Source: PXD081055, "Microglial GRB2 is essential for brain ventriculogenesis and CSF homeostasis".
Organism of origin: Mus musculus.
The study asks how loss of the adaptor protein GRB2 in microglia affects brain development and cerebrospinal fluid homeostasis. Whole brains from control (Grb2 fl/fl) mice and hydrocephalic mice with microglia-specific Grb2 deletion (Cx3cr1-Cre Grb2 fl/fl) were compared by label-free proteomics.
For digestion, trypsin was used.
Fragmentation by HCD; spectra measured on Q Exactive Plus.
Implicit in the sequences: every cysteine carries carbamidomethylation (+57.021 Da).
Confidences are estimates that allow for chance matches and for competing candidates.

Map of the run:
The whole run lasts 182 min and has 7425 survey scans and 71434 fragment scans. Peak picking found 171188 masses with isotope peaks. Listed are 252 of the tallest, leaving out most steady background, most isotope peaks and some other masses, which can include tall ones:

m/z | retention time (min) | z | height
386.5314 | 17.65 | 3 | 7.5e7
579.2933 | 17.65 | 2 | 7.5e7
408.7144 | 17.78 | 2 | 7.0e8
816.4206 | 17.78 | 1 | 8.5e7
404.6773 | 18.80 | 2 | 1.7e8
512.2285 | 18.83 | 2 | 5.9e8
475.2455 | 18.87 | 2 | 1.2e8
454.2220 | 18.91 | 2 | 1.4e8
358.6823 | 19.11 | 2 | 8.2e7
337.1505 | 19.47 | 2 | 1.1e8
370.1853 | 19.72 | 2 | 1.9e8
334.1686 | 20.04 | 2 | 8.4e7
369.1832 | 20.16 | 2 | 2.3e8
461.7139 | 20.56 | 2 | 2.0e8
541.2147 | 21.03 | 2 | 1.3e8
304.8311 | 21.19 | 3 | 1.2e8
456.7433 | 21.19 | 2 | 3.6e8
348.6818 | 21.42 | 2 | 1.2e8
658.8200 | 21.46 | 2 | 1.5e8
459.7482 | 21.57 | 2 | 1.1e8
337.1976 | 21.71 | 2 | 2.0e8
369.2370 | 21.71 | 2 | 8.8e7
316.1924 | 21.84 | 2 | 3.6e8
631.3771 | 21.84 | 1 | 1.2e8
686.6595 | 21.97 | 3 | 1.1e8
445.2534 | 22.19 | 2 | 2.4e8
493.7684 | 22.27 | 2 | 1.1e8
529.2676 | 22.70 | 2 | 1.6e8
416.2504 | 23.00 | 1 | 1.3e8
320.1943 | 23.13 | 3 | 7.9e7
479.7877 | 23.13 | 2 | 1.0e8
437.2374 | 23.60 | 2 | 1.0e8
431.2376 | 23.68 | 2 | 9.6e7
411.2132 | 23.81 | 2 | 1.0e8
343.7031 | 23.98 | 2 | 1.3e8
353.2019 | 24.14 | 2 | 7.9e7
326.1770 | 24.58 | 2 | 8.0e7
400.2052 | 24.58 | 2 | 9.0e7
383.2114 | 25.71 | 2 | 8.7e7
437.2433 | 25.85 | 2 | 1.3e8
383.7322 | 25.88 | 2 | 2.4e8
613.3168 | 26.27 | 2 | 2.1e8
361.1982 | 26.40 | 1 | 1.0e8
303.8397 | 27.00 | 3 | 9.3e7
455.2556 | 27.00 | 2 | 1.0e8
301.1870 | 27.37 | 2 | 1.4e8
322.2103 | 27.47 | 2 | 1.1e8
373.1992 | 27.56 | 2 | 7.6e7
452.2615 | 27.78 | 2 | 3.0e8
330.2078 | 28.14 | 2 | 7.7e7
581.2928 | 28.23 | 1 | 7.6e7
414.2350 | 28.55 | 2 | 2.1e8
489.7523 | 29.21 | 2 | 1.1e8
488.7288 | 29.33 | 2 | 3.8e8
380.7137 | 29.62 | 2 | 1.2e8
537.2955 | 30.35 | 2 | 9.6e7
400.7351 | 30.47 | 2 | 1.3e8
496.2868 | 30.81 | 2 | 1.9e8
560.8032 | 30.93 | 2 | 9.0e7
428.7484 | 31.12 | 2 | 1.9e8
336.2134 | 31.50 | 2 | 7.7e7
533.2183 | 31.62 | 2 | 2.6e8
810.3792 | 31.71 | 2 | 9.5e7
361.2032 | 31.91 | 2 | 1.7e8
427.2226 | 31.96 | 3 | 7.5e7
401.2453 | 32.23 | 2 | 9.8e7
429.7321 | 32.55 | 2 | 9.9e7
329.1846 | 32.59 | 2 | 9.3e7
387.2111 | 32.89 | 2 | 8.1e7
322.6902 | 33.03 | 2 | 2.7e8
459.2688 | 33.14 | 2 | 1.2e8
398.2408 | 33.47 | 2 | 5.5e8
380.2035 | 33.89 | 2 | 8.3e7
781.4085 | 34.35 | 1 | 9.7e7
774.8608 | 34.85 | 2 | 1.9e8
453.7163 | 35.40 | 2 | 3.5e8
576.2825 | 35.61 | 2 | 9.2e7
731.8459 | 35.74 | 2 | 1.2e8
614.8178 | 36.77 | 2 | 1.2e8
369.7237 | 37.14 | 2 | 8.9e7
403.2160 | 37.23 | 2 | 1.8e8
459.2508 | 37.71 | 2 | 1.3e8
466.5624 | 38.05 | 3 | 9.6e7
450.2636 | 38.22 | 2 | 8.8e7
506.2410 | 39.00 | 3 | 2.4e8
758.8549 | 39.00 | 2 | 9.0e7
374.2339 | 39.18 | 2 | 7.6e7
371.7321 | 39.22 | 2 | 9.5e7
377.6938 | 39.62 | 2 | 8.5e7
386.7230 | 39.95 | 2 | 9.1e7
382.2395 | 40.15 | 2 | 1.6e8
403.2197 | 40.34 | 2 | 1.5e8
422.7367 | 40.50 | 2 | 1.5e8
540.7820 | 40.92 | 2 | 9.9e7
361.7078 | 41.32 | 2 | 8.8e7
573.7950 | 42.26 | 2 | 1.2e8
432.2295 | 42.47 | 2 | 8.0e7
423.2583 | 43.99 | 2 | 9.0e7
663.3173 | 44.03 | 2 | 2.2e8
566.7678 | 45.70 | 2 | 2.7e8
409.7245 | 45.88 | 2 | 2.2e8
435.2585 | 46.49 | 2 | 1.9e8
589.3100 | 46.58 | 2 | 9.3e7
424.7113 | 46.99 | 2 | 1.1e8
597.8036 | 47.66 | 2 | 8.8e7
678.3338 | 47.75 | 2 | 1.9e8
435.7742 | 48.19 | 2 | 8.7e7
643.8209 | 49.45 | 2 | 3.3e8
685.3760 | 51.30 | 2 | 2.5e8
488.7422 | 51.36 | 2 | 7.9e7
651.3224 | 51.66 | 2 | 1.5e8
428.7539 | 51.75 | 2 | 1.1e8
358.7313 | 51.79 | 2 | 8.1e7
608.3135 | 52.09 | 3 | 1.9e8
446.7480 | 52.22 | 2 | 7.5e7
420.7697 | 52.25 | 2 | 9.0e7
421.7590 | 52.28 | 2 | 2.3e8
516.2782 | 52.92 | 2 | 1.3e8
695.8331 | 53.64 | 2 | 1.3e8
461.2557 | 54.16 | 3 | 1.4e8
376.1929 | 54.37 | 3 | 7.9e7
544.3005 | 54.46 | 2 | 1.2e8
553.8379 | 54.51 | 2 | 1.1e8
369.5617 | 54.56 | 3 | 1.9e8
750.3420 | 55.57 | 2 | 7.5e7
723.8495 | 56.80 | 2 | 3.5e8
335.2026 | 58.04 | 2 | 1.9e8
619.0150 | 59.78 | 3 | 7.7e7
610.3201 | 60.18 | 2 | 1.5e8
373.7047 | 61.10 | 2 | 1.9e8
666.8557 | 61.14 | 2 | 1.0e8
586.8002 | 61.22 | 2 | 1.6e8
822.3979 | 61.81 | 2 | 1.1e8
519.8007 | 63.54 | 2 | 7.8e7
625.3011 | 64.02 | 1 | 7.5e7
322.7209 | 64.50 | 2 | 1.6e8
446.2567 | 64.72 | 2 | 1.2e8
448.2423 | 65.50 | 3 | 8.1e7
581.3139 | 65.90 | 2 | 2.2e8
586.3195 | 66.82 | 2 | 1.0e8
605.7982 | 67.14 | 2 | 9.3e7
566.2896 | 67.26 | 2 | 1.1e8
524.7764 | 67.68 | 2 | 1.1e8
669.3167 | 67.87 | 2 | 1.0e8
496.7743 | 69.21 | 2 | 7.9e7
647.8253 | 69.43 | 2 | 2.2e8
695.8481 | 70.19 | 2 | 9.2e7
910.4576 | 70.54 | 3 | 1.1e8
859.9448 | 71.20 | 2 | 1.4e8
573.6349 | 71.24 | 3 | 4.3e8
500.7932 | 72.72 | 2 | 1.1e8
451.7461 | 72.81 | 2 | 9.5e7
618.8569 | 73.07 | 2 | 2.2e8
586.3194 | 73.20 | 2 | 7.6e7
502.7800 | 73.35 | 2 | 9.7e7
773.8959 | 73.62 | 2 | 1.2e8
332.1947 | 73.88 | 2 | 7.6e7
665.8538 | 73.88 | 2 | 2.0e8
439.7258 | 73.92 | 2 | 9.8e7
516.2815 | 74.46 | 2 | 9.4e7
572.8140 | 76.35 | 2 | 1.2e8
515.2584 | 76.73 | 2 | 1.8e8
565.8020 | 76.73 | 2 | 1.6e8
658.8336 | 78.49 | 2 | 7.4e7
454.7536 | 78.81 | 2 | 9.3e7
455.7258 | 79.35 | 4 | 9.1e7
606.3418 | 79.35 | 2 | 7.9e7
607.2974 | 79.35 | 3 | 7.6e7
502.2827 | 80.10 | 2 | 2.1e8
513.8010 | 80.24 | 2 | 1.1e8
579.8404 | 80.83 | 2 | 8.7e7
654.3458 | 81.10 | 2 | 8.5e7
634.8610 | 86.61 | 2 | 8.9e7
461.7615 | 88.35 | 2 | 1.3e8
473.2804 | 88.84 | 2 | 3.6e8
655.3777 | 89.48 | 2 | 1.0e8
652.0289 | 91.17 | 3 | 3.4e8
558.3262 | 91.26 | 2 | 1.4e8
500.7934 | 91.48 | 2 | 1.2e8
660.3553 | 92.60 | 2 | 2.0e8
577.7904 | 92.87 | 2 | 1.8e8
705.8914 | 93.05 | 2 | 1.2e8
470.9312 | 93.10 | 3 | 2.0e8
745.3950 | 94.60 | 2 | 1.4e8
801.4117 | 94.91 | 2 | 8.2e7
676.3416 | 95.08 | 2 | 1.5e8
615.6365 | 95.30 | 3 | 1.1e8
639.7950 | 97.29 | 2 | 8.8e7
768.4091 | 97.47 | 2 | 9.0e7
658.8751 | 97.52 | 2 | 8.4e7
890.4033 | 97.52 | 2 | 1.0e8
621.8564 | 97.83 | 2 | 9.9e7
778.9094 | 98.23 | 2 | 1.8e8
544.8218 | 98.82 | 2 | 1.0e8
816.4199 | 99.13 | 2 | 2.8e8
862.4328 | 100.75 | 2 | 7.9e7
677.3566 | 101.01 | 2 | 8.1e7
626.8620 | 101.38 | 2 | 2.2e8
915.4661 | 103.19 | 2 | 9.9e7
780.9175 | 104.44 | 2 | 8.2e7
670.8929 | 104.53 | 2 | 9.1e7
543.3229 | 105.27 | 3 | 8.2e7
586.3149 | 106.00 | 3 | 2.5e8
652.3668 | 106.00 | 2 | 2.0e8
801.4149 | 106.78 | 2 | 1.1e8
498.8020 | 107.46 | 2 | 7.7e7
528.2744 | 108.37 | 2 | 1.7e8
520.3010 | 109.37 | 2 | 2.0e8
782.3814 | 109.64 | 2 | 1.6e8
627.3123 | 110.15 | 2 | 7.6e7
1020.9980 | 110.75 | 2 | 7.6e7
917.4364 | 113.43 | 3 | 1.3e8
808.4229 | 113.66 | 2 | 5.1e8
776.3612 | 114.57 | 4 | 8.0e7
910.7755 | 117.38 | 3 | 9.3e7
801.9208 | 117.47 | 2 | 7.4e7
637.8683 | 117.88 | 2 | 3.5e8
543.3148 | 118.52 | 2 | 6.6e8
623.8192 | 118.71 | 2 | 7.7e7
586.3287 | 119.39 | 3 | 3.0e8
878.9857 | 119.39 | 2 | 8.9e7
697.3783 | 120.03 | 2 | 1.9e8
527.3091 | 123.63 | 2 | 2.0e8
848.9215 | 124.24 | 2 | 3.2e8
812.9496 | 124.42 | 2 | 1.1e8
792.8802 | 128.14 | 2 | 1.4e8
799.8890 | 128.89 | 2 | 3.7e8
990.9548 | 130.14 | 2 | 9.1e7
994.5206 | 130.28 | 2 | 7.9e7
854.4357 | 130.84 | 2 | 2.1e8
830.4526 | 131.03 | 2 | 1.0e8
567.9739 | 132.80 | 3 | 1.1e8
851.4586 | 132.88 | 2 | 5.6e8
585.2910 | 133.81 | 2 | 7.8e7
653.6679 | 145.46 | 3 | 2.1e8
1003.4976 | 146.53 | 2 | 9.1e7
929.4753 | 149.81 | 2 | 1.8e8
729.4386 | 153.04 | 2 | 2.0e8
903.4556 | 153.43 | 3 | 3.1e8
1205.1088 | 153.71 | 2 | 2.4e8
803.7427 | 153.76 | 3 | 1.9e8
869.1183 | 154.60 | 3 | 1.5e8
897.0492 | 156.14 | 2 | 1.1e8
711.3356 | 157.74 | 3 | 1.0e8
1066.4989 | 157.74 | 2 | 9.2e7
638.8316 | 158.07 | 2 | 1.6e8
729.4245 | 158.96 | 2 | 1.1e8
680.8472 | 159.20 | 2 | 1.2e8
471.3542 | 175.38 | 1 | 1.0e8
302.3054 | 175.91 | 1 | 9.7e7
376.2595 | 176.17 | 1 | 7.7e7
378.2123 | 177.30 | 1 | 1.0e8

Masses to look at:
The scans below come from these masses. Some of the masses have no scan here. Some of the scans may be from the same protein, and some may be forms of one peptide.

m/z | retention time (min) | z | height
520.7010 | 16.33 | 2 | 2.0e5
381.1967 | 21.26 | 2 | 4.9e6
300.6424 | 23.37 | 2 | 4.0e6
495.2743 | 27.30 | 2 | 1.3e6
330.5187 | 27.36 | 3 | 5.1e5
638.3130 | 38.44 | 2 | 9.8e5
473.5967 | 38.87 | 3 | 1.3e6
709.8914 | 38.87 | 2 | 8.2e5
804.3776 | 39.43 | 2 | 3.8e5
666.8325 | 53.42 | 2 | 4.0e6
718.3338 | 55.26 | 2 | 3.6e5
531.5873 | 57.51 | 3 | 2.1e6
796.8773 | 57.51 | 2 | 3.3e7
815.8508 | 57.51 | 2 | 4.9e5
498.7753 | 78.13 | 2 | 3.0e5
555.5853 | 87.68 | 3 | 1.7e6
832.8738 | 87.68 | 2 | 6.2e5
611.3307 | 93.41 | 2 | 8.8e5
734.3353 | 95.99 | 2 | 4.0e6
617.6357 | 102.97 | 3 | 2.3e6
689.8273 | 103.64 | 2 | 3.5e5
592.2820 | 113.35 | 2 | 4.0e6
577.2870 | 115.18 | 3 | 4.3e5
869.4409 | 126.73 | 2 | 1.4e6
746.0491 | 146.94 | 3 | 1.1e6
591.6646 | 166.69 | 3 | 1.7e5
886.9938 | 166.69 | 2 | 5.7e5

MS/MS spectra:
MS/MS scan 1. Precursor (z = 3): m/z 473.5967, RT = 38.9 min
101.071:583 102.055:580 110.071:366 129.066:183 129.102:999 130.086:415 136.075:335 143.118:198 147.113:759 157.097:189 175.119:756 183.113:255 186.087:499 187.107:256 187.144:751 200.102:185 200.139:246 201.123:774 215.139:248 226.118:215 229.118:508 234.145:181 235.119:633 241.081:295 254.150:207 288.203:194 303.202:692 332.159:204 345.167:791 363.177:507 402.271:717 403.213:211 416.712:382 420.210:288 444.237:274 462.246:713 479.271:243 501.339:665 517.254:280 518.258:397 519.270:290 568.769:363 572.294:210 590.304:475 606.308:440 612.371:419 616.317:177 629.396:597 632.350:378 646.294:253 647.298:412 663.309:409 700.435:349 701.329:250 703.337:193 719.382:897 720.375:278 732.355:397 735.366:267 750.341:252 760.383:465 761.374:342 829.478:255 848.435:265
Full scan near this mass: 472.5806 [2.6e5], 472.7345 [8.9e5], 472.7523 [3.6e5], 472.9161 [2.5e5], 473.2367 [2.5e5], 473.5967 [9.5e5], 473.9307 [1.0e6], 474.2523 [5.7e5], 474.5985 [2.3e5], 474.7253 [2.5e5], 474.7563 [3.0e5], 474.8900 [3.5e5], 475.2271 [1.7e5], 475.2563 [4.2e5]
Plausible peptides: {"HPQVQEAQVVGVK": 0.99}
Source protein: Medium-chain acyl-CoA ligase ACSF2, mitochondrial (Acsf2, Q8VCW8)
Peak assignments:
101.071: imm Q
102.055: imm E
110.071: imm H
129.102: y1-H2O+
130.086: y1-NH3+
147.113: y1+
235.119: b2+
303.202: y3+
345.167: b3-H2O+
363.177: b3+
402.271: y4+
444.237: b4-H2O+
462.246: b4+
479.271: y9++
501.339: y5+
572.294: b5-H2O+
590.304: b5+
612.371: y6-NH3+
629.396: y6+
632.350: y12-H2O++
700.435: y7+
701.329: b6-H2O+
829.478: y8+

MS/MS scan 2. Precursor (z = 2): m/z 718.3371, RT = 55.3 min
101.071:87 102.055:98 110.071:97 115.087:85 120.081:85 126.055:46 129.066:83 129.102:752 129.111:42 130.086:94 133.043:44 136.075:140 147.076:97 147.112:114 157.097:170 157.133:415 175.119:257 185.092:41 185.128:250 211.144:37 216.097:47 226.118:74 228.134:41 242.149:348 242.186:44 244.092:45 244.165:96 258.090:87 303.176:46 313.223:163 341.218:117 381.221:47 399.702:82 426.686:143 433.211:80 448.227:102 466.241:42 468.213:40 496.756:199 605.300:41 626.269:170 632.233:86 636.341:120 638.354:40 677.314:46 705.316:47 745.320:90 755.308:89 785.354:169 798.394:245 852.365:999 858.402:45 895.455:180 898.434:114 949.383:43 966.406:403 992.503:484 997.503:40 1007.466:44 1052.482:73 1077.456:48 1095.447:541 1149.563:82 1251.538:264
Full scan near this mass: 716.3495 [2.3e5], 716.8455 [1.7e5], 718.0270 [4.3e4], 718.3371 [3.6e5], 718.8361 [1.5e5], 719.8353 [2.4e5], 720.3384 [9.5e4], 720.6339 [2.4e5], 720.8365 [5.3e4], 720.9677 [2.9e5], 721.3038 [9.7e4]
Plausible peptides: {"ALGVENPECYQR": 0.99}
Source protein: Major facilitator superfamily domain-containing protein 4A (Mfsd4a, Q6PDC8)
Peak assignments:
101.071: imm Q
102.055: imm E
129.102: GV-CO internal
133.043: imm C(cam)
136.075: imm Y
157.097: GV internal
157.133: a2+
175.119: y1+
185.128: b2+
216.097: EN-CO internal
242.149: b3+
244.092: EN internal
303.176: y2+
313.223: a4+
341.218: b4+
426.686: y6++
448.227: y3-H2O+
466.241: y3+
626.269: y4+
755.308: y5+
852.365: y6+
949.383: y7-NH3+
966.406: y7+
1095.447: y8+
1251.538: y10+

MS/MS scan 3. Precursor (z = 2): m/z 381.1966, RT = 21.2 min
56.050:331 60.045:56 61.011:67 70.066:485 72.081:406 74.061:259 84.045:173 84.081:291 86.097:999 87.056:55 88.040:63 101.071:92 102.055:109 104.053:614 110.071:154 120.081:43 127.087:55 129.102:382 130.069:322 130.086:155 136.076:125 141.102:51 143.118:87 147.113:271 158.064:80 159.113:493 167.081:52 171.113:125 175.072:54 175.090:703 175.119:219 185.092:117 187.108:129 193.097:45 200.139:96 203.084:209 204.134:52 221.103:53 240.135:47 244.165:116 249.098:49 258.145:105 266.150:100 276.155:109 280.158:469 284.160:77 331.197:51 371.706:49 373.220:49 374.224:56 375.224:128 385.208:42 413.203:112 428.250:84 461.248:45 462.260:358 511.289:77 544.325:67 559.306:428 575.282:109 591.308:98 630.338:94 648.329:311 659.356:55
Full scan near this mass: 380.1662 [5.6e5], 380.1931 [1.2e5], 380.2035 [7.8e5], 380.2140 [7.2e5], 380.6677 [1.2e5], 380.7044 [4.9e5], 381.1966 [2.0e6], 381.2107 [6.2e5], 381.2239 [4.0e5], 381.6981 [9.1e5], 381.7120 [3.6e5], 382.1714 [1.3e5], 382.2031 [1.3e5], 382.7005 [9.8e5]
Plausible peptides: {"MAPSVEK": 0.99}
Source protein: Cytoplasmic dynein 1 heavy chain 1 (Dync1h1, Q9JHU4)
Peak assignments:
60.045: imm S
70.066: imm P
72.081: imm V
84.045: imm E-H2O
84.081: imm K-NH3
102.055: imm E
104.053: imm M
129.102: y1-H2O+
130.086: y1-NH3+
147.113: y1+
175.090: a2+
203.084: b2+
258.145: y2-H2O+
266.150: PSV-H2O internal
276.155: y2+
280.158: y5++
284.160: PSV internal
375.224: y3+
413.203: PSVE internal
462.260: y4+
559.306: y5+
630.338: y6+

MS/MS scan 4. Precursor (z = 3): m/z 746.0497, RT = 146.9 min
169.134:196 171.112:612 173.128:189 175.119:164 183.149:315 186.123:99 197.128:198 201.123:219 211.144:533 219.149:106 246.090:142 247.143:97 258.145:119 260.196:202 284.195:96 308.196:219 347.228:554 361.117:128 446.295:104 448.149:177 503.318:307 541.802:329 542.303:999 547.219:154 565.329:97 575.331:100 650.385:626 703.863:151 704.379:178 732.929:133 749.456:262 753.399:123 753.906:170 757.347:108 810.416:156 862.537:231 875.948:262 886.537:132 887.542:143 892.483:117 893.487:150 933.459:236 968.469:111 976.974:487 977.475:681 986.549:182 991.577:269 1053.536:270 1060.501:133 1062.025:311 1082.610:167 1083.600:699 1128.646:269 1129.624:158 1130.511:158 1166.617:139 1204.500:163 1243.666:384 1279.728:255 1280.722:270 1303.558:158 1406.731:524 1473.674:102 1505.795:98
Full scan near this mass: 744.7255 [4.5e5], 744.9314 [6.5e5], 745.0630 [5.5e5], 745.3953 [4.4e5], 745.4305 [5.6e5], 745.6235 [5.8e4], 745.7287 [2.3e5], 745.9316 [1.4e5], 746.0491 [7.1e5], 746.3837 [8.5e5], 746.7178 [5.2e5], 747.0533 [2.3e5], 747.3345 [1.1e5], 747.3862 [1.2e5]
Plausible peptides: {"LGLSDMNVYDHELVFGVSLK": 0.99}
Source protein: Bleomycin hydrolase (Blmh, Q8R016)
Peak assignments:
171.112: b2+
173.128: LS-CO internal
201.123: LS internal
219.149: VF-CO internal
246.090: MN internal
247.143: VF internal
258.145: GLS internal
260.196: y2+
284.195: b3+
347.228: y3+
361.117: DMN internal
446.295: y4+
448.149: SDMN internal
503.318: y5+
650.385: y6+
703.863: y12++
749.456: y7+
753.399: y13++
753.906: y13++ M+1
810.416: y14++
862.537: y8+
875.948: y15++
933.459: y16++
968.469: y17-NH3++
976.974: y17++
977.475: y17++ M+1
991.577: y9+
1062.025: y19++
1128.646: y10+
1243.666: y11+
1406.731: y12+
1505.795: y13+

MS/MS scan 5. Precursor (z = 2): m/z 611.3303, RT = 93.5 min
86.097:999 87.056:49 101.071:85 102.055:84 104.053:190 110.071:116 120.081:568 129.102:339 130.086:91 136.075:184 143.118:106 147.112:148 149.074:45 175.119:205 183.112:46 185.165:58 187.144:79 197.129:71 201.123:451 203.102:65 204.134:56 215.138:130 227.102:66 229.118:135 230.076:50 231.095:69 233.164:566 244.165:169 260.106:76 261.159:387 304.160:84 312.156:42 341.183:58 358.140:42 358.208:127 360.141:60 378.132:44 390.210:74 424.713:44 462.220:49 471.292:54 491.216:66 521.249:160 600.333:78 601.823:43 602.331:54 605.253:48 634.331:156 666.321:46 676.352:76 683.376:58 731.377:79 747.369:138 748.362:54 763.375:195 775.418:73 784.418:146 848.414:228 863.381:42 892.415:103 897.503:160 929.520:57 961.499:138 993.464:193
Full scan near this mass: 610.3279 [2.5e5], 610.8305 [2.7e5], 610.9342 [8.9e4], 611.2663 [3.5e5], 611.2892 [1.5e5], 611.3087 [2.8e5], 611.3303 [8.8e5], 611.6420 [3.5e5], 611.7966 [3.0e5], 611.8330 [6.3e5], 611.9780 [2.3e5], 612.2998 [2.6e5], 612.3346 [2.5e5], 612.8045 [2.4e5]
Plausible peptides: {"LFLTM[+15.9949]EINPK": 0.99}
Source protein: Cytoplasmic dynein 1 heavy chain 1 (Dync1h1, Q9JHU4)
Peak assignments:
86.097: imm L/I
87.056: imm N
102.055: imm E
104.053: imm M
120.081: imm F
129.102: y1-H2O+
130.086: y1-NH3+
147.112: y1+
187.144: LT-CO internal
197.129: LT-H2O internal
215.138: LT internal
233.164: a2+
244.165: y2+
261.159: b2+
341.183: y3-NH3+
358.208: y3+
378.132: TM[+15.9949]E internal
424.713: y7++
471.292: y4+
491.216: LTM[+15.9949]E internal
600.333: y5+
747.369: y6+
784.418: y7-CH4SO+
848.414: y7+
897.503: y8-CH4SO+
961.499: y8+

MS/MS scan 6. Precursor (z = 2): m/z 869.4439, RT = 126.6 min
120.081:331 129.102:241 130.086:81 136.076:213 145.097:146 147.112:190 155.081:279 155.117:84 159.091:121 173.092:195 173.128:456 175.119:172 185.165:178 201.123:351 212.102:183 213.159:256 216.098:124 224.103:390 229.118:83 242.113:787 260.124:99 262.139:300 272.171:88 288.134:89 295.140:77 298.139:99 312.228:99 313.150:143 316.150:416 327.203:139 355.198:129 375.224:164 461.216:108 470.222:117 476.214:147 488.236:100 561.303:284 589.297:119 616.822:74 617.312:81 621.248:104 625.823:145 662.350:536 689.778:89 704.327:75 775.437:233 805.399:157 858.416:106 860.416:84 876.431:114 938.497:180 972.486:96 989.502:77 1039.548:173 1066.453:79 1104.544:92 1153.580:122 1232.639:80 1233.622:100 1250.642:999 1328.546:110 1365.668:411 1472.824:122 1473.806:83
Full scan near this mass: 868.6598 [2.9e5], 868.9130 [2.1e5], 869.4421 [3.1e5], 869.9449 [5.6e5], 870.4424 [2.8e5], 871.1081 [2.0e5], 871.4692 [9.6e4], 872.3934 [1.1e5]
Plausible peptides: {"ATSIDPNTYITWIDK": 0.90}
Source protein: Cytoplasmic dynein 1 heavy chain 1 (Dync1h1, Q9JHU4)
Peak assignments:
129.102: y1-H2O+
130.086: y1-NH3+
136.076: imm Y
145.097: a2+
147.112: y1+
155.081: b2-H2O+
159.091: imm W
173.092: b2+
173.128: SI-CO internal
201.123: SI internal
212.102: PN internal
216.098: NT internal
229.118: ID internal
242.113: b3-H2O+
260.124: b3+
262.139: y2+
288.134: TW internal
295.140: PNT-H2O internal
298.139: SID-H2O internal
313.150: PNT internal
316.150: SID internal
355.198: b4-H2O+
375.224: y3+
470.222: b5-H2O+
476.214: PNTY internal
488.236: b5+
561.303: y4+
589.297: PNTYI internal
616.822: y10-H2O++
617.312: y10-NH3++
625.823: y10++
662.350: y5+
775.437: y6+
938.497: y7+
1039.548: y8+
1153.580: y9+
1232.639: y10-H2O+
1233.622: y10-NH3+
1250.642: y10+
1365.668: y11+

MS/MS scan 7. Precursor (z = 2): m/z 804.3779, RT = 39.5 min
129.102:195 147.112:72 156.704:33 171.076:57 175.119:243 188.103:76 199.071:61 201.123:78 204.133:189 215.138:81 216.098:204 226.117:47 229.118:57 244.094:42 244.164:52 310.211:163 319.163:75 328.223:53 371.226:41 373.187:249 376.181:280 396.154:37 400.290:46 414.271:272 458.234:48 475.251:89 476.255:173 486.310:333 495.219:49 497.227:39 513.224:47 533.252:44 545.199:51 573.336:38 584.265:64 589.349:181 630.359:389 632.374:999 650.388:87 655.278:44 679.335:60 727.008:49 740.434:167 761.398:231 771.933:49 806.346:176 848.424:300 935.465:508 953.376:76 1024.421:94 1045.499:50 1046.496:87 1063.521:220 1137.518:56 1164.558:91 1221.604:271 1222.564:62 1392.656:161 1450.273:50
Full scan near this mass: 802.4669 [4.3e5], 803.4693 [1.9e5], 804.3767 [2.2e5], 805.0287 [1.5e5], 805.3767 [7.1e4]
Plausible peptides: {"NTGNGTQSSMGSPLTR": 0.99}
Source protein: CLIP-associating protein 2 (Clasp2, Q8BRT1)
Peak assignments:
175.119: y1+
188.103: a2+
199.071: b2-NH3+
215.138: LT internal
216.098: b2+
486.310: y4+
573.336: y5+
630.359: y6+
655.278: b7-H2O+
761.398: y7+
848.424: y8+
935.465: y9+
1045.499: y10-H2O+
1046.496: y10-NH3+
1063.521: y10+
1164.558: y11+
1221.604: y12+
1392.656: y14+

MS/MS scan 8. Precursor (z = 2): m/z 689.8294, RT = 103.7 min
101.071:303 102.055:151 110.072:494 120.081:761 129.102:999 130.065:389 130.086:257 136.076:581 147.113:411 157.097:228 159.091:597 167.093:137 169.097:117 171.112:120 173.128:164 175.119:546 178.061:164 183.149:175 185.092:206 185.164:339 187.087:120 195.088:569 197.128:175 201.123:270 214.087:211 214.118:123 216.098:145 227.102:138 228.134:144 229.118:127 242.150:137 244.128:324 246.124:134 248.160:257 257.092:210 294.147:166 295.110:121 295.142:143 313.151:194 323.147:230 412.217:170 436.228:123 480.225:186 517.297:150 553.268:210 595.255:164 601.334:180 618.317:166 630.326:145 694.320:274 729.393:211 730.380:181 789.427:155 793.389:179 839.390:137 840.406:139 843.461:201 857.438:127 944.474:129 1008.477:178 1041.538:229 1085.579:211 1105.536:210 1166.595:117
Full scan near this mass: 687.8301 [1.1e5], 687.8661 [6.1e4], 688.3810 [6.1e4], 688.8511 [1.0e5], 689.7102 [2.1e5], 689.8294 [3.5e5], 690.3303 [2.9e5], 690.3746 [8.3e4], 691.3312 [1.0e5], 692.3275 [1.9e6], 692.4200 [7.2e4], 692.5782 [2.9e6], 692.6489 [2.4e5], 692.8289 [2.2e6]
Plausible peptides: {"WSPSQVVDWM[+15.9949]K": 0.99}
Source protein: Connector enhancer of kinase suppressor of ras 2 (Cnksr2, Q80YA9)
Peak assignments:
101.071: imm Q
129.102: y1-H2O+
130.086: y1-NH3+
147.113: y1+
159.091: imm W
246.124: a2+
294.147: y2+
480.225: y3+
553.268: y9++
595.255: y4+
630.326: y5-CH4SO+
694.320: y5+
729.393: y6-CH4SO+
793.389: y6+
944.474: y8-CH4SO+
1008.477: y8+
1041.538: y9-CH4SO+
1105.536: y9+

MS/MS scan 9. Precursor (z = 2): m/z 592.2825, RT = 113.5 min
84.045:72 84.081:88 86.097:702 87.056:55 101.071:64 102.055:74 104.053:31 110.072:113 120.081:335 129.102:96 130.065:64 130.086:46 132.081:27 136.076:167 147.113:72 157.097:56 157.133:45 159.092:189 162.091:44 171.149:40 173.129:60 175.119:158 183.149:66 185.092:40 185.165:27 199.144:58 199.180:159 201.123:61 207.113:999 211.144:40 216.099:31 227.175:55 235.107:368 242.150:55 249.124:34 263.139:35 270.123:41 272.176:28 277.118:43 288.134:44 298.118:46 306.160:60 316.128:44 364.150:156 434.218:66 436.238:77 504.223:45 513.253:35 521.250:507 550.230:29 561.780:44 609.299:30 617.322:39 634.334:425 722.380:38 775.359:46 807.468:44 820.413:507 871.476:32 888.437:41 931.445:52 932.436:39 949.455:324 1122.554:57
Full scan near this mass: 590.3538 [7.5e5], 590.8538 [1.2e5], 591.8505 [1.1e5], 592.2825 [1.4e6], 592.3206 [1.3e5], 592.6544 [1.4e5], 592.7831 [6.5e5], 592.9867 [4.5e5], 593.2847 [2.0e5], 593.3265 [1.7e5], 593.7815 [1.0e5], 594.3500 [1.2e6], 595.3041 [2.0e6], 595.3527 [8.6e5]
Plausible peptides: {"SFEWLSQMR": 0.99}
Source protein: Cytoplasmic dynein 1 heavy chain 1 (Dync1h1, Q9JHU4)
Peak assignments:
84.045: imm E-H2O
86.097: imm L/I
101.071: imm Q
102.055: imm E
104.053: imm M
120.081: imm F
159.092: imm W
173.129: LS-CO internal
175.119: y1+
201.123: LS internal
207.113: a2+
216.099: SQ internal
235.107: b2+
249.124: FE-CO internal
277.118: FE internal
288.134: EW-CO internal
298.118: EW-H2O internal
306.160: y2+
316.128: EW internal
364.150: b3+
434.218: y3+
504.223: y4-NH3+
521.250: y4+
550.230: b4+
634.334: y5+
820.413: y6+
931.445: y7-H2O+
932.436: y7-NH3+
949.455: y7+

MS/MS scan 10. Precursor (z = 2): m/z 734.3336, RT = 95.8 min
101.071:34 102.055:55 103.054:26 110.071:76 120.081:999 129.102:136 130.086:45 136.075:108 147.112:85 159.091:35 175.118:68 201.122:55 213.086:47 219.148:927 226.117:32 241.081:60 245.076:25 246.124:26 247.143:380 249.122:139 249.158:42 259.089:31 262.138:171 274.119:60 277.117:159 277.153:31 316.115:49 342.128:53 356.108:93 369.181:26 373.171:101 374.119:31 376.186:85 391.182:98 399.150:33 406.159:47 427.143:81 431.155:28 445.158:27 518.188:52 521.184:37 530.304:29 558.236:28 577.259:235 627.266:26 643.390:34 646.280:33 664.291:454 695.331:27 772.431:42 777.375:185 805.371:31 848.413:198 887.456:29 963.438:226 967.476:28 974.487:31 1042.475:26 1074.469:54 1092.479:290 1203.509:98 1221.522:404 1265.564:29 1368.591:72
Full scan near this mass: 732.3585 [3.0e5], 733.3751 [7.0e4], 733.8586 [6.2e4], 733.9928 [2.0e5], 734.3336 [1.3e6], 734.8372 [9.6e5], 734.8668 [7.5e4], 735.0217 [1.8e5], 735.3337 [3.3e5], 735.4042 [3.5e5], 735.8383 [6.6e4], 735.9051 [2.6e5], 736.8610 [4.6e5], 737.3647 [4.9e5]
Plausible peptides: {"VFEEDALSWEDK": 0.99}
Source protein: Cytoplasmic dynein 1 heavy chain 1 (Dync1h1, Q9JHU4)
Peak assignments:
102.055: imm E
120.081: imm F
129.102: y1-H2O+
130.086: y1-NH3+
147.112: y1+
159.091: imm W
201.122: LS internal
219.148: a2+
241.081: EE-H2O internal
245.076: ED internal
246.124: SW-CO internal
247.143: b2+
249.122: FE-CO internal
259.089: EE internal
262.138: y2+
274.119: SW internal
277.117: FE internal
316.115: EDA internal
356.108: EED-H2O internal
373.171: y3-H2O+
374.119: EED internal
376.186: b3+
391.182: y3+
406.159: FEE internal
431.155: WED internal
445.158: EEDA internal
518.188: SWED internal
521.184: FEED internal
577.259: y4+
646.280: y5-H2O+
664.291: y5+
777.375: y6+
848.413: y7+
963.438: y8+
1074.469: y9-H2O+
1092.479: y9+
1203.509: y10-H2O+
1221.522: y10+
1368.591: y11+
Another precursor seems to contribute: VETLHDFEAANSDELNLQR (3+, m/z 734.35): y1+ 175.118, y4+ 530.304, y5+ 643.390, b6+ 695.331, y6+ 772.431, y7+ 887.456, y8+ 974.487, b9+ 1042.475

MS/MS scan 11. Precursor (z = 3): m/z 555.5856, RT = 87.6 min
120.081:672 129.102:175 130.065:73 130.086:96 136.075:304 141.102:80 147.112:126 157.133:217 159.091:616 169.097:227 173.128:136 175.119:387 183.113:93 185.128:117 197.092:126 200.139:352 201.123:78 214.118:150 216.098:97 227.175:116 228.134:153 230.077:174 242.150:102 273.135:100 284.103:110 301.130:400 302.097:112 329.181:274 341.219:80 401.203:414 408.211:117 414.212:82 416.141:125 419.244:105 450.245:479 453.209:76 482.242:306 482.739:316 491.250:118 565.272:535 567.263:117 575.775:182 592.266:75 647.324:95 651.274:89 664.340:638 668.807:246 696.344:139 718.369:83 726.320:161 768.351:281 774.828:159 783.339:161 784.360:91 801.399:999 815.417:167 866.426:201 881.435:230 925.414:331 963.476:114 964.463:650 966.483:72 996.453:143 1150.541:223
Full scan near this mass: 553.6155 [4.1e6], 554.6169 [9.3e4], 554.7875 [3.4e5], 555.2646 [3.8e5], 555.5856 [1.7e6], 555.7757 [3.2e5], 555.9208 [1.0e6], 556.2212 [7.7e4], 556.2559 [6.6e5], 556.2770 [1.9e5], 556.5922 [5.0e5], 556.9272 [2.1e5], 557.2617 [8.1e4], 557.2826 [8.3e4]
Plausible peptides: {"VNDGEWYHVDFQR": 0.99}
Source protein: Neurexin-1 (Nrxn1, Q9CS84)
Peak assignments:
120.081: imm F
136.075: imm Y
159.091: imm W
175.119: y1+
197.092: b2-NH3+
214.118: b2+
230.077: ND internal
273.135: YH-CO internal
301.130: YH internal
302.097: DGE internal
401.203: y6++
416.141: NDGE internal
450.245: y3+
482.739: y7++
565.272: y4+
567.263: y8-NH3++
575.775: y8++
664.340: y5+
668.807: y10++
726.320: y11++
774.828: y12-NH3++
783.339: y12++
801.399: y6+
964.463: y7+
1150.541: y8+
Another precursor seems to contribute: LAGGDWFTSR (2+, m/z 555.27): b2+ 185.128, b3+ 242.150, y5+ 696.344, y8+ 925.414, y9+ 996.453

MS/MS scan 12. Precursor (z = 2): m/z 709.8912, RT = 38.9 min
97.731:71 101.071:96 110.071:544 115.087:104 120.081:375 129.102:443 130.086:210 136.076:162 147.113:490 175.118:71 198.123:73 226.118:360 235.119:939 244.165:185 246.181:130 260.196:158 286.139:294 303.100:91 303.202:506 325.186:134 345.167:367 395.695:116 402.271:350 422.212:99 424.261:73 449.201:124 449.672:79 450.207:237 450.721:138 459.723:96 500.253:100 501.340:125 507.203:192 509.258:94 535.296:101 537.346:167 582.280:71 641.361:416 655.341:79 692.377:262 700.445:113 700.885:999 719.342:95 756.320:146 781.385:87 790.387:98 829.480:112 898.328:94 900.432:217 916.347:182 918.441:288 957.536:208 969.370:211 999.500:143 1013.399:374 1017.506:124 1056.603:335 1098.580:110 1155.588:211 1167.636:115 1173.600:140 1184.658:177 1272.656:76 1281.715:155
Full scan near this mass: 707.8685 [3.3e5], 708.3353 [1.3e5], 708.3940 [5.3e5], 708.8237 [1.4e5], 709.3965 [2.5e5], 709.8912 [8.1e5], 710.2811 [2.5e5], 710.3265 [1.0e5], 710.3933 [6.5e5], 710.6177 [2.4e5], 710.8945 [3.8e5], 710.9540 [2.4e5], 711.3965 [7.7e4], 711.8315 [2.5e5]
Same neutral mass as scan 1, at another charge and at about the same time. Recurring here: scan 1's b2+, y1+, y3+, y4+, y5+ and y8+.
Plausible peptides: {"HPQVQEAQVVGVK": 0.99}
Source protein: Medium-chain acyl-CoA ligase ACSF2, mitochondrial (Acsf2, Q8VCW8)
Peak assignments:
101.071: imm Q
110.071: imm H
129.102: y1-H2O+
130.086: y1-NH3+
147.113: y1+
198.123: PQ-CO internal
226.118: PQ internal
235.119: b2+
246.181: y2+
303.202: y3+
325.186: PQV internal
345.167: b3-H2O+
395.695: b7++
402.271: y4+
450.721: b8-H2O++
459.723: b8++
500.253: b9-H2O++
501.340: y5+
509.258: b9++
641.361: y12++
700.885: parent-H2O++
719.342: b6+
790.387: b7+
829.480: y8+
900.432: b8-H2O+
918.441: b8+
957.536: y9+
999.500: b9-H2O+
1017.506: b9+
1056.603: y10+
1155.588: b11-H2O+
1167.636: y11-NH3+
1173.600: b11+
1184.658: y11+
1272.656: b12+
1281.715: y12+
Another precursor seems to contribute: LHGEGCEDAFPCSSTCSSK (3+, m/z 710.29): y7+ 756.320, y8+ 916.347, b9+ 969.370, y9+ 1013.399

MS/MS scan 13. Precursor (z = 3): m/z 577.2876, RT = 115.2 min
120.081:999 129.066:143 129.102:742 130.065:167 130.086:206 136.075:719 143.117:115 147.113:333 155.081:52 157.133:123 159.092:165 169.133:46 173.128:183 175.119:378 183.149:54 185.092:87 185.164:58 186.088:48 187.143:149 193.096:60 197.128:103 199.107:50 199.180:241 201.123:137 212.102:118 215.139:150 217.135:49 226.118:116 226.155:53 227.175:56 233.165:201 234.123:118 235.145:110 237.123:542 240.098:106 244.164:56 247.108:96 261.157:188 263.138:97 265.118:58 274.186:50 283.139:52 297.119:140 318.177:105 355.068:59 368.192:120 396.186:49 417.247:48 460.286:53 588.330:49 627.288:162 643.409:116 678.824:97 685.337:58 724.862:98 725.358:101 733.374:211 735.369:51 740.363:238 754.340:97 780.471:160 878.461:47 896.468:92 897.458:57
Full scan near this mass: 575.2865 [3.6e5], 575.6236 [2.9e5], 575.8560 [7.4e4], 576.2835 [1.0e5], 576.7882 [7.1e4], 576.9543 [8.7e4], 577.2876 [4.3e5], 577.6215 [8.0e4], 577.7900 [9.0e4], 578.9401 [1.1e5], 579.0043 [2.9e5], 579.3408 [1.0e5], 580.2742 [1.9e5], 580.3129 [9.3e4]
Plausible peptides: {"TYSWDNAQVLLVGNK with a sodium ion in place of a proton (+21.982 Da); the site is not settled": 0.30, "TYSWDNAQVILVGNK and a sodium ion in place of a proton (+21.982 Da), position not fixed by the fragments": 0.10}
Source protein: Ras-related protein Rab-3A (Rab3a, P63011) (or a close relative), if the peptide is right
Peak assignments for the leading candidate:
129.102: y1-H2O+
130.086: y1-NH3+
136.075: imm Y
147.113: y1+
159.092: imm W
237.123: a2+
247.108: b2-H2O+
261.157: y2+
265.118: b2+
318.177: y3+
417.247: y4+
643.409: y6+
724.862: y13-NH3++
725.358: y13-NH3++ M+1
733.374: y13++

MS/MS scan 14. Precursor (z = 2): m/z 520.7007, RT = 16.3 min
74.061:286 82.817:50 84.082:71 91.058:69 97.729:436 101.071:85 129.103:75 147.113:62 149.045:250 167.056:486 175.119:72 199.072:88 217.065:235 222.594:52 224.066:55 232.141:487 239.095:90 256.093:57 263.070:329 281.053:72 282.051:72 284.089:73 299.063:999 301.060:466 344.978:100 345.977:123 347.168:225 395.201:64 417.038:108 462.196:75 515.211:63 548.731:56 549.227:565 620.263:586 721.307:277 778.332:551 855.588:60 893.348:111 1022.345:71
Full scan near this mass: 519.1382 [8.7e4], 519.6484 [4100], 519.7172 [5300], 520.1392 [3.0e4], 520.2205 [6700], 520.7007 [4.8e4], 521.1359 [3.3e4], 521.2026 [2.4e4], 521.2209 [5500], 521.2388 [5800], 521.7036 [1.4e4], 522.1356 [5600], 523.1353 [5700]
Plausible peptides: {"M[+15.9949]DGTASDDGR": 0.99}
Source protein: CLIP-associating protein 2 (Clasp2, Q8BRT1)
Peak assignments:
74.061: imm T
175.119: y1+
199.072: b2-CH4SO+
232.141: y2+
256.093: b3-CH4SO+
263.070: b2+
347.168: y3+
462.196: y4+
515.211: b6-CH4SO+
549.227: y5+
620.263: y6+
721.307: y7+
778.332: y8+

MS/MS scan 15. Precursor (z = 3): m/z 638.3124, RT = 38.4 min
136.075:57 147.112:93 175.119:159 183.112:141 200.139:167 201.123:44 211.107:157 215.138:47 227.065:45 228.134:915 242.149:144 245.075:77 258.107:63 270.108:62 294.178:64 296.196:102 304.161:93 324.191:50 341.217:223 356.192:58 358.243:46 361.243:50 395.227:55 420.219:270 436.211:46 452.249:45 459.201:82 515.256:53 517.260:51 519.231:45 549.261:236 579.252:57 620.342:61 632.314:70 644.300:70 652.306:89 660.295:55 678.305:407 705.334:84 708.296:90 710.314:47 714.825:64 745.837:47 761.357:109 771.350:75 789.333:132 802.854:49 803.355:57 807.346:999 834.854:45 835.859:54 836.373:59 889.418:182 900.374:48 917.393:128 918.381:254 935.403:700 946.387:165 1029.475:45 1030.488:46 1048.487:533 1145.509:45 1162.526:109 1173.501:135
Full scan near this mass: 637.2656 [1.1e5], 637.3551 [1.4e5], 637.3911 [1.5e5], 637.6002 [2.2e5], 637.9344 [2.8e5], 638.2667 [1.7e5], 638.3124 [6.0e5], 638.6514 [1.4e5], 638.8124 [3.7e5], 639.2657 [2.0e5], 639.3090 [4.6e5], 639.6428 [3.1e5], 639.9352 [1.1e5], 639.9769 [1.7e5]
Plausible peptides: unknown

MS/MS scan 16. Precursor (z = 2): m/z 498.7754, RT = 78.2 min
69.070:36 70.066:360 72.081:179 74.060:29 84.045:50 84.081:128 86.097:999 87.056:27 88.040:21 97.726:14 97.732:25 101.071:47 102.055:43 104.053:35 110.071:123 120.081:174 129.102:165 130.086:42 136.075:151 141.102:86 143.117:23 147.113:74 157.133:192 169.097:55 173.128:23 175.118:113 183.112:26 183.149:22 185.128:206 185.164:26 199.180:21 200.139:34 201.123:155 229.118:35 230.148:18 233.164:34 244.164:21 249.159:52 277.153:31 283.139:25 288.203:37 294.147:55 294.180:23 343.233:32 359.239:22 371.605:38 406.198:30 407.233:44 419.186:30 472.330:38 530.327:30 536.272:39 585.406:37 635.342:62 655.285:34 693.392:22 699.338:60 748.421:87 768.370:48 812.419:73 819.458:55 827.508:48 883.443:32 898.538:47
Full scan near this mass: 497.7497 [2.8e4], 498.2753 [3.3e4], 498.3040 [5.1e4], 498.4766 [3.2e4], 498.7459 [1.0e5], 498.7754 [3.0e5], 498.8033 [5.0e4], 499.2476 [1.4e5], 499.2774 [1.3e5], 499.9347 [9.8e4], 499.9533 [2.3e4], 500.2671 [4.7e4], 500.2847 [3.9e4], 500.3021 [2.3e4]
Plausible peptides: {"IALYELM[+15.9949]K": 0.99}
Source protein: CLIP-associating protein 2 (Clasp2, Q8BRT1)
Peak assignments:
84.045: imm E-H2O
84.081: imm K-NH3
86.097: imm L/I
102.055: imm E
104.053: imm M
129.102: y1-H2O+
130.086: y1-NH3+
136.075: imm Y
147.113: y1+
157.133: a2+
185.128: b2+
230.148: y2-CH4SO+
249.159: LY-CO internal
277.153: LY internal
294.147: y2+
343.233: y3-CH4SO+
406.198: LYE internal
407.233: y3+
536.272: y4+
635.342: y5-CH4SO+
699.338: y5+
748.421: y6-CH4SO+
812.419: y6+
819.458: y7-CH4SO+

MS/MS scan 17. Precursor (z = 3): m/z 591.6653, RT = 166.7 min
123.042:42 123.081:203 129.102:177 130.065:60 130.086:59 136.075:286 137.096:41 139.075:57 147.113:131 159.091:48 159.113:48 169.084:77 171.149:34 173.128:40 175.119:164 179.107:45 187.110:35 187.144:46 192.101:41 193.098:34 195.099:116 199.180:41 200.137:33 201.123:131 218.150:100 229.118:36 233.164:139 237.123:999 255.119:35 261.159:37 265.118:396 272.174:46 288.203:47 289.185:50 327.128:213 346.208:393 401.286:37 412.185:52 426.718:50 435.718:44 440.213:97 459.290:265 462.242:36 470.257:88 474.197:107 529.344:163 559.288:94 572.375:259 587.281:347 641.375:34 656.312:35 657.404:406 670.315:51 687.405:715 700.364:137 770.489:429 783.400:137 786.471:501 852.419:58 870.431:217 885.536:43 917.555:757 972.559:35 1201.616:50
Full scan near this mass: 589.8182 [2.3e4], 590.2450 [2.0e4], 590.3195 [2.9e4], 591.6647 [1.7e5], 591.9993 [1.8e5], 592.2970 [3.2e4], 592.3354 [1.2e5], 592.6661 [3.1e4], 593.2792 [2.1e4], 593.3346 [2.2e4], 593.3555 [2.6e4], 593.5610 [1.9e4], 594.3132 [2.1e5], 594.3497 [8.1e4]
Plausible peptides: {"LPNDFLTSVVDLIGAAK": 0.99}
Source protein: Connector enhancer of kinase suppressor of ras 2 (Cnksr2, Q80YA9)
Peak assignments:
129.102: y1-H2O+
130.086: y1-NH3+
147.113: y1+
200.137: y2-H2O+
201.123: y2-NH3+
218.150: y2+
289.185: y3+
327.128: PND internal
346.208: y4+
440.213: b4+
459.290: y5+
474.197: PNDF internal
559.288: a5+
572.375: y6+
587.281: b5+
687.405: y7+
700.364: b6+
783.400: b7-H2O+
786.471: y8+
870.431: b8-H2O+
885.536: y9+
972.559: y10+
1201.616: b11+

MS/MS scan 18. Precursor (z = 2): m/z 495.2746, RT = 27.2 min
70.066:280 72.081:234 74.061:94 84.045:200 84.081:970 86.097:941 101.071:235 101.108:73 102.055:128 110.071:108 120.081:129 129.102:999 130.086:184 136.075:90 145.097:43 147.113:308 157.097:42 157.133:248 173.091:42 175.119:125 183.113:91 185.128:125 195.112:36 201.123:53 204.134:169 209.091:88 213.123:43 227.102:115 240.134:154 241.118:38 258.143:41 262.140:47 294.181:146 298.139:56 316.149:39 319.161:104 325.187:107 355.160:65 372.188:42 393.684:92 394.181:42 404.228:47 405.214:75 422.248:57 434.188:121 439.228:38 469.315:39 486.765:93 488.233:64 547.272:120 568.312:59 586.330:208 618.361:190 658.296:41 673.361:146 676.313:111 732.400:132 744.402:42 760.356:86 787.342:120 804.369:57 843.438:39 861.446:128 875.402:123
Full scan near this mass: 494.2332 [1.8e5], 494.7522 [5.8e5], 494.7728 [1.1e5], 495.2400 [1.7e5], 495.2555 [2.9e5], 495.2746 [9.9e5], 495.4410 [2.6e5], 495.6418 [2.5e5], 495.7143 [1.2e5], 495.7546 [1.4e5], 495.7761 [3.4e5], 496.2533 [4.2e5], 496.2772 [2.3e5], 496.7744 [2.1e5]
Plausible peptides: {"KENPVQFK": 0.99}
Source protein: Ezrin (Ezr, P26040)
Peak assignments:
70.066: imm P
72.081: imm V
84.045: imm E-H2O
84.081: imm K-NH3
101.071: imm Q
101.108: a1+
102.055: imm E
120.081: imm F
129.102: y1-H2O+
130.086: y1-NH3+
147.113: y1+
240.134: b2-H2O+
241.118: b2-NH3+
258.143: b2+
294.181: y2+
325.187: PVQ internal
355.160: b3-NH3+
372.188: b3+
404.228: y3-H2O+
405.214: y3-NH3+
439.228: NPVQ internal
486.765: parent-NH3++
568.312: b5+
618.361: y5+
732.400: y6+
843.438: b7+
861.446: y7+

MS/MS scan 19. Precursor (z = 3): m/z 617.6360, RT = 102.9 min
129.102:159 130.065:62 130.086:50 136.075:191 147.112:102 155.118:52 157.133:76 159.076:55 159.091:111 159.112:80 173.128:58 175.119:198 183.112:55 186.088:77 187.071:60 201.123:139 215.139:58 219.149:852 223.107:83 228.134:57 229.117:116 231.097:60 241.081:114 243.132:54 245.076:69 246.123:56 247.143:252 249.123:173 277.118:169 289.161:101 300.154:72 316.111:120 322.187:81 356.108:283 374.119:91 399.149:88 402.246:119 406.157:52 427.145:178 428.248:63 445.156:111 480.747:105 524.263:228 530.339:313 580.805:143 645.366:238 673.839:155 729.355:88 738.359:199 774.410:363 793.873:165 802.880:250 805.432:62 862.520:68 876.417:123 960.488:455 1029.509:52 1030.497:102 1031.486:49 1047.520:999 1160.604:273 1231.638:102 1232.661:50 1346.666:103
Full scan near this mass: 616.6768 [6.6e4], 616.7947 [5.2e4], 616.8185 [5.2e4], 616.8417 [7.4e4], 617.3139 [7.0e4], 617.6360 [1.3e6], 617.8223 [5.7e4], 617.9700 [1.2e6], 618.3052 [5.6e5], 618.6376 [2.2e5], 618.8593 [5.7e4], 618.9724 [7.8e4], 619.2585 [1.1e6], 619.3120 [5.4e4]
Compared with scan 10, this peptide measures about 383.23 Da heavier. Shared peaks include that scan's b2+. Moved by the same mass: scan 10's y1+ to 530.339 (y4+ here), y2+ to 645.366 (y5+ here), y3+ to 774.410 (y6+ here), y4+ to 960.488 (y7+ here), y5+ to 1047.520 (y8+ here).
Plausible peptides: {"VFEEDALSWEDKLNR": 0.99}
Source protein: Cytoplasmic dynein 1 heavy chain 1 (Dync1h1, Q9JHU4)
Peak assignments:
159.076: DA-CO internal
159.091: imm W
173.128: LS-CO internal
175.119: y1+
183.112: LS-H2O internal
187.071: DA internal
201.123: LS internal
219.149: a2+
228.134: LN internal
245.076: ED internal
247.143: b2+
249.123: FE-CO internal
277.118: FE internal
289.161: y2+
300.154: DAL internal
316.111: EDA internal
356.108: EED-H2O internal
374.119: EED internal
402.246: y3+
406.157: FEE internal
445.156: EEDA internal
480.747: y7++
524.263: y8++
530.339: y4+
580.805: y9++
645.366: y5+
673.839: y11++
729.355: y12-H2O++
738.359: y12++
774.410: y6+
793.873: y13-H2O++
802.880: y13++
876.417: y14++
960.488: y7+
1029.509: y8-H2O+
1030.497: y8-NH3+
1047.520: y8+
1160.604: y9+
1231.638: y10+
1346.666: y11+

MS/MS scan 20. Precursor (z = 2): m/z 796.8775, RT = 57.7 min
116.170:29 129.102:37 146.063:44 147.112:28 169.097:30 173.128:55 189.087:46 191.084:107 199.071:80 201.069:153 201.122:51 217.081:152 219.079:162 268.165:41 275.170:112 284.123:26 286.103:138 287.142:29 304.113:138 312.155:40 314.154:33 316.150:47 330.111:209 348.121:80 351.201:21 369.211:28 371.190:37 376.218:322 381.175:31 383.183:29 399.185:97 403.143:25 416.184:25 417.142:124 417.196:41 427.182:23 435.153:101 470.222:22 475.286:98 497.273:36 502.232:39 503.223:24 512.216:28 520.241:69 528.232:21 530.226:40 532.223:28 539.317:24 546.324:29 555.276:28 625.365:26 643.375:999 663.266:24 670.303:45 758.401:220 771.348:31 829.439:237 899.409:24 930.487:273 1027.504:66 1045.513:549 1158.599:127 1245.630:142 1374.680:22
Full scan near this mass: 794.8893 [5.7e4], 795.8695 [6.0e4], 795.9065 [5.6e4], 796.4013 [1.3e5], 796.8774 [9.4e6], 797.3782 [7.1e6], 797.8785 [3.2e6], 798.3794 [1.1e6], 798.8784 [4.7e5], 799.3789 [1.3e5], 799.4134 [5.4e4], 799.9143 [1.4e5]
Plausible peptides: {"MSESLDTADPAVTGAK": 0.99}
Source protein: Ras-related protein Rab-3A (Rab3a, P63011)
Peak assignments:
129.102: y1-H2O+
147.112: y1+
169.097: PA internal
189.087: SE-CO internal
191.084: a2+
199.071: SE-H2O internal
201.069: b2-H2O+
201.122: y2-NH3+
217.081: SE internal
219.079: b2+
268.165: PAV internal
275.170: y3+
284.123: ADP internal
286.103: SES-H2O internal
304.113: SES internal
316.150: SLD internal
330.111: b3-H2O+
348.121: b3+
369.211: PAVT internal
371.190: y8-NH3++
376.218: y4+
403.143: DTAD internal
417.142: b4-H2O+
417.196: SESL internal
435.153: b4+
475.286: y5+
497.273: PAVTGA internal
530.226: b5-H2O+
546.324: y6+
625.365: y7-H2O+
643.375: y7+
663.266: b6+
758.401: y8+
829.439: y9+
930.487: y10+
1027.504: y11-H2O+
1045.513: y11+
1158.599: y12+
1245.630: y13+
1374.680: y14+

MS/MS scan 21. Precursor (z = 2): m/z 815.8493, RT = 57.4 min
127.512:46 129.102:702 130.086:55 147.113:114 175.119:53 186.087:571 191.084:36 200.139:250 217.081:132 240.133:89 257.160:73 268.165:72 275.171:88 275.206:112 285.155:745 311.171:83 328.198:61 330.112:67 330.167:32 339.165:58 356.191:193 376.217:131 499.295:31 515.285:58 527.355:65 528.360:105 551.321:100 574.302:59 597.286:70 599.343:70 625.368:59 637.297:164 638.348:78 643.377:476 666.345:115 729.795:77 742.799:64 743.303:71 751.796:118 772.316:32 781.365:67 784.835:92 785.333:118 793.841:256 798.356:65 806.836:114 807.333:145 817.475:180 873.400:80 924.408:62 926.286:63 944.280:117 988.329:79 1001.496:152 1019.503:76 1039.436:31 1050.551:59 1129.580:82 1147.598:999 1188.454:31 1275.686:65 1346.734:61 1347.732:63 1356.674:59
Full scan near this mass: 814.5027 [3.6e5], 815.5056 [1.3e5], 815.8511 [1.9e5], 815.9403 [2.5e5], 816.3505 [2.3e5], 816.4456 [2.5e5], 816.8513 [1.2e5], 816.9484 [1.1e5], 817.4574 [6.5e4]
Plausible peptides: {"MSESLDTADPAVTGAK and a calcium ion in place of two protons (+37.947 Da), position not fixed by the fragments": 0.40}
Source protein: Ras-related protein Rab-3A (Rab3a, P63011), if the peptide is right
Peak assignments:
129.102: y1-H2O+
130.086: y1-NH3+
147.113: y1+
191.084: a2+
200.139: y2-H2O+
257.160: y3-H2O+
275.171: y3+
330.112: b3-H2O+
376.217: y4+
625.368: y7-H2O+
643.377: y7+
807.333: parent-NH3++
988.329: b9+

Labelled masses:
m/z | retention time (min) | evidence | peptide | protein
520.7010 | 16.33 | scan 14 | M[+15.9949]DGTASDDGR | Clasp2
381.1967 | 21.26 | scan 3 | MAPSVEK | Dync1h1
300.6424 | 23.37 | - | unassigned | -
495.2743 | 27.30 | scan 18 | KENPVQFK | Ezr
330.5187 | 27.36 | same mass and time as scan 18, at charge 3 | KENPVQFK | Ezr
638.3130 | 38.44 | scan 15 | unassigned | -
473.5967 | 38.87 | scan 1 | HPQVQEAQVVGVK | Acsf2
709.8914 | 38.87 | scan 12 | HPQVQEAQVVGVK | Acsf2
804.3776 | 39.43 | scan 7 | NTGNGTQSSMGSPLTR | Clasp2
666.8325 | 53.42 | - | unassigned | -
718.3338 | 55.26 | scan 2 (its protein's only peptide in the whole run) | ALGVENPECYQR | Mfsd4a (rests on one peptide)
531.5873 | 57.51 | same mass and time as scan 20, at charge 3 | MSESLDTADPAVTGAK | Rab3a
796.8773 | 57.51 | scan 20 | MSESLDTADPAVTGAK | Rab3a
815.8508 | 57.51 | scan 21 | MSESLDTADPAVTGAK, carrying a calcium ion in place of two protons (+37.947 Da) at an undetermined site (only a guess) | Rab3a, if the peptide is right
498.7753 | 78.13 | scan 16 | IALYELM[+15.9949]K | Clasp2
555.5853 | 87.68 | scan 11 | VNDGEWYHVDFQR | Nrxn1
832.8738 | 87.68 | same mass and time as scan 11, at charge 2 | VNDGEWYHVDFQR | Nrxn1
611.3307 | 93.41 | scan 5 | LFLTM[+15.9949]EINPK | Dync1h1
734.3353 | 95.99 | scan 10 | VFEEDALSWEDK | Dync1h1
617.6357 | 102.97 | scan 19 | VFEEDALSWEDKLNR | Dync1h1
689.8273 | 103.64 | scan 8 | WSPSQVVDWM[+15.9949]K | Cnksr2
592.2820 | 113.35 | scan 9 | SFEWLSQMR | Dync1h1
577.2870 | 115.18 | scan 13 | TYSWDNAQVLLVGNK + a sodium ion in place of a proton (+21.982 Da) (site open) (only a guess) | Rab3a (or a close relative), if the peptide is right
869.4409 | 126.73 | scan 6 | ATSIDPNTYITWIDK | Dync1h1
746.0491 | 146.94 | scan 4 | LGLSDMNVYDHELVFGVSLK | Blmh
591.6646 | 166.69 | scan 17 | LPNDFLTSVVDLIGAAK | Cnksr2
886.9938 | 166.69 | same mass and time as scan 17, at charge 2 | LPNDFLTSVVDLIGAAK | Cnksr2

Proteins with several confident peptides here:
- Scans 3, 5, 6, 9, 10 and 19: 6 peptides of Cytoplasmic dynein 1 heavy chain 1 (Dync1h1, Q9JHU4). These scans cover residues 176-182, 1513-1527, 1728-1742, 1833-1841 and 4122-4131 of its 4644 residues.
- Scans 7, 14 and 16: 3 peptides of CLIP-associating protein 2 (Clasp2, Q8BRT1). These scans cover residues 421-430, 873-888 and 1071-1078 of its 1286 residues.
- Scans 8 and 17: 2 peptides of Connector enhancer of kinase suppressor of ras 2 (Cnksr2, Q80YA9). These scans cover residues 11-21 and 120-136 of its 1032 residues.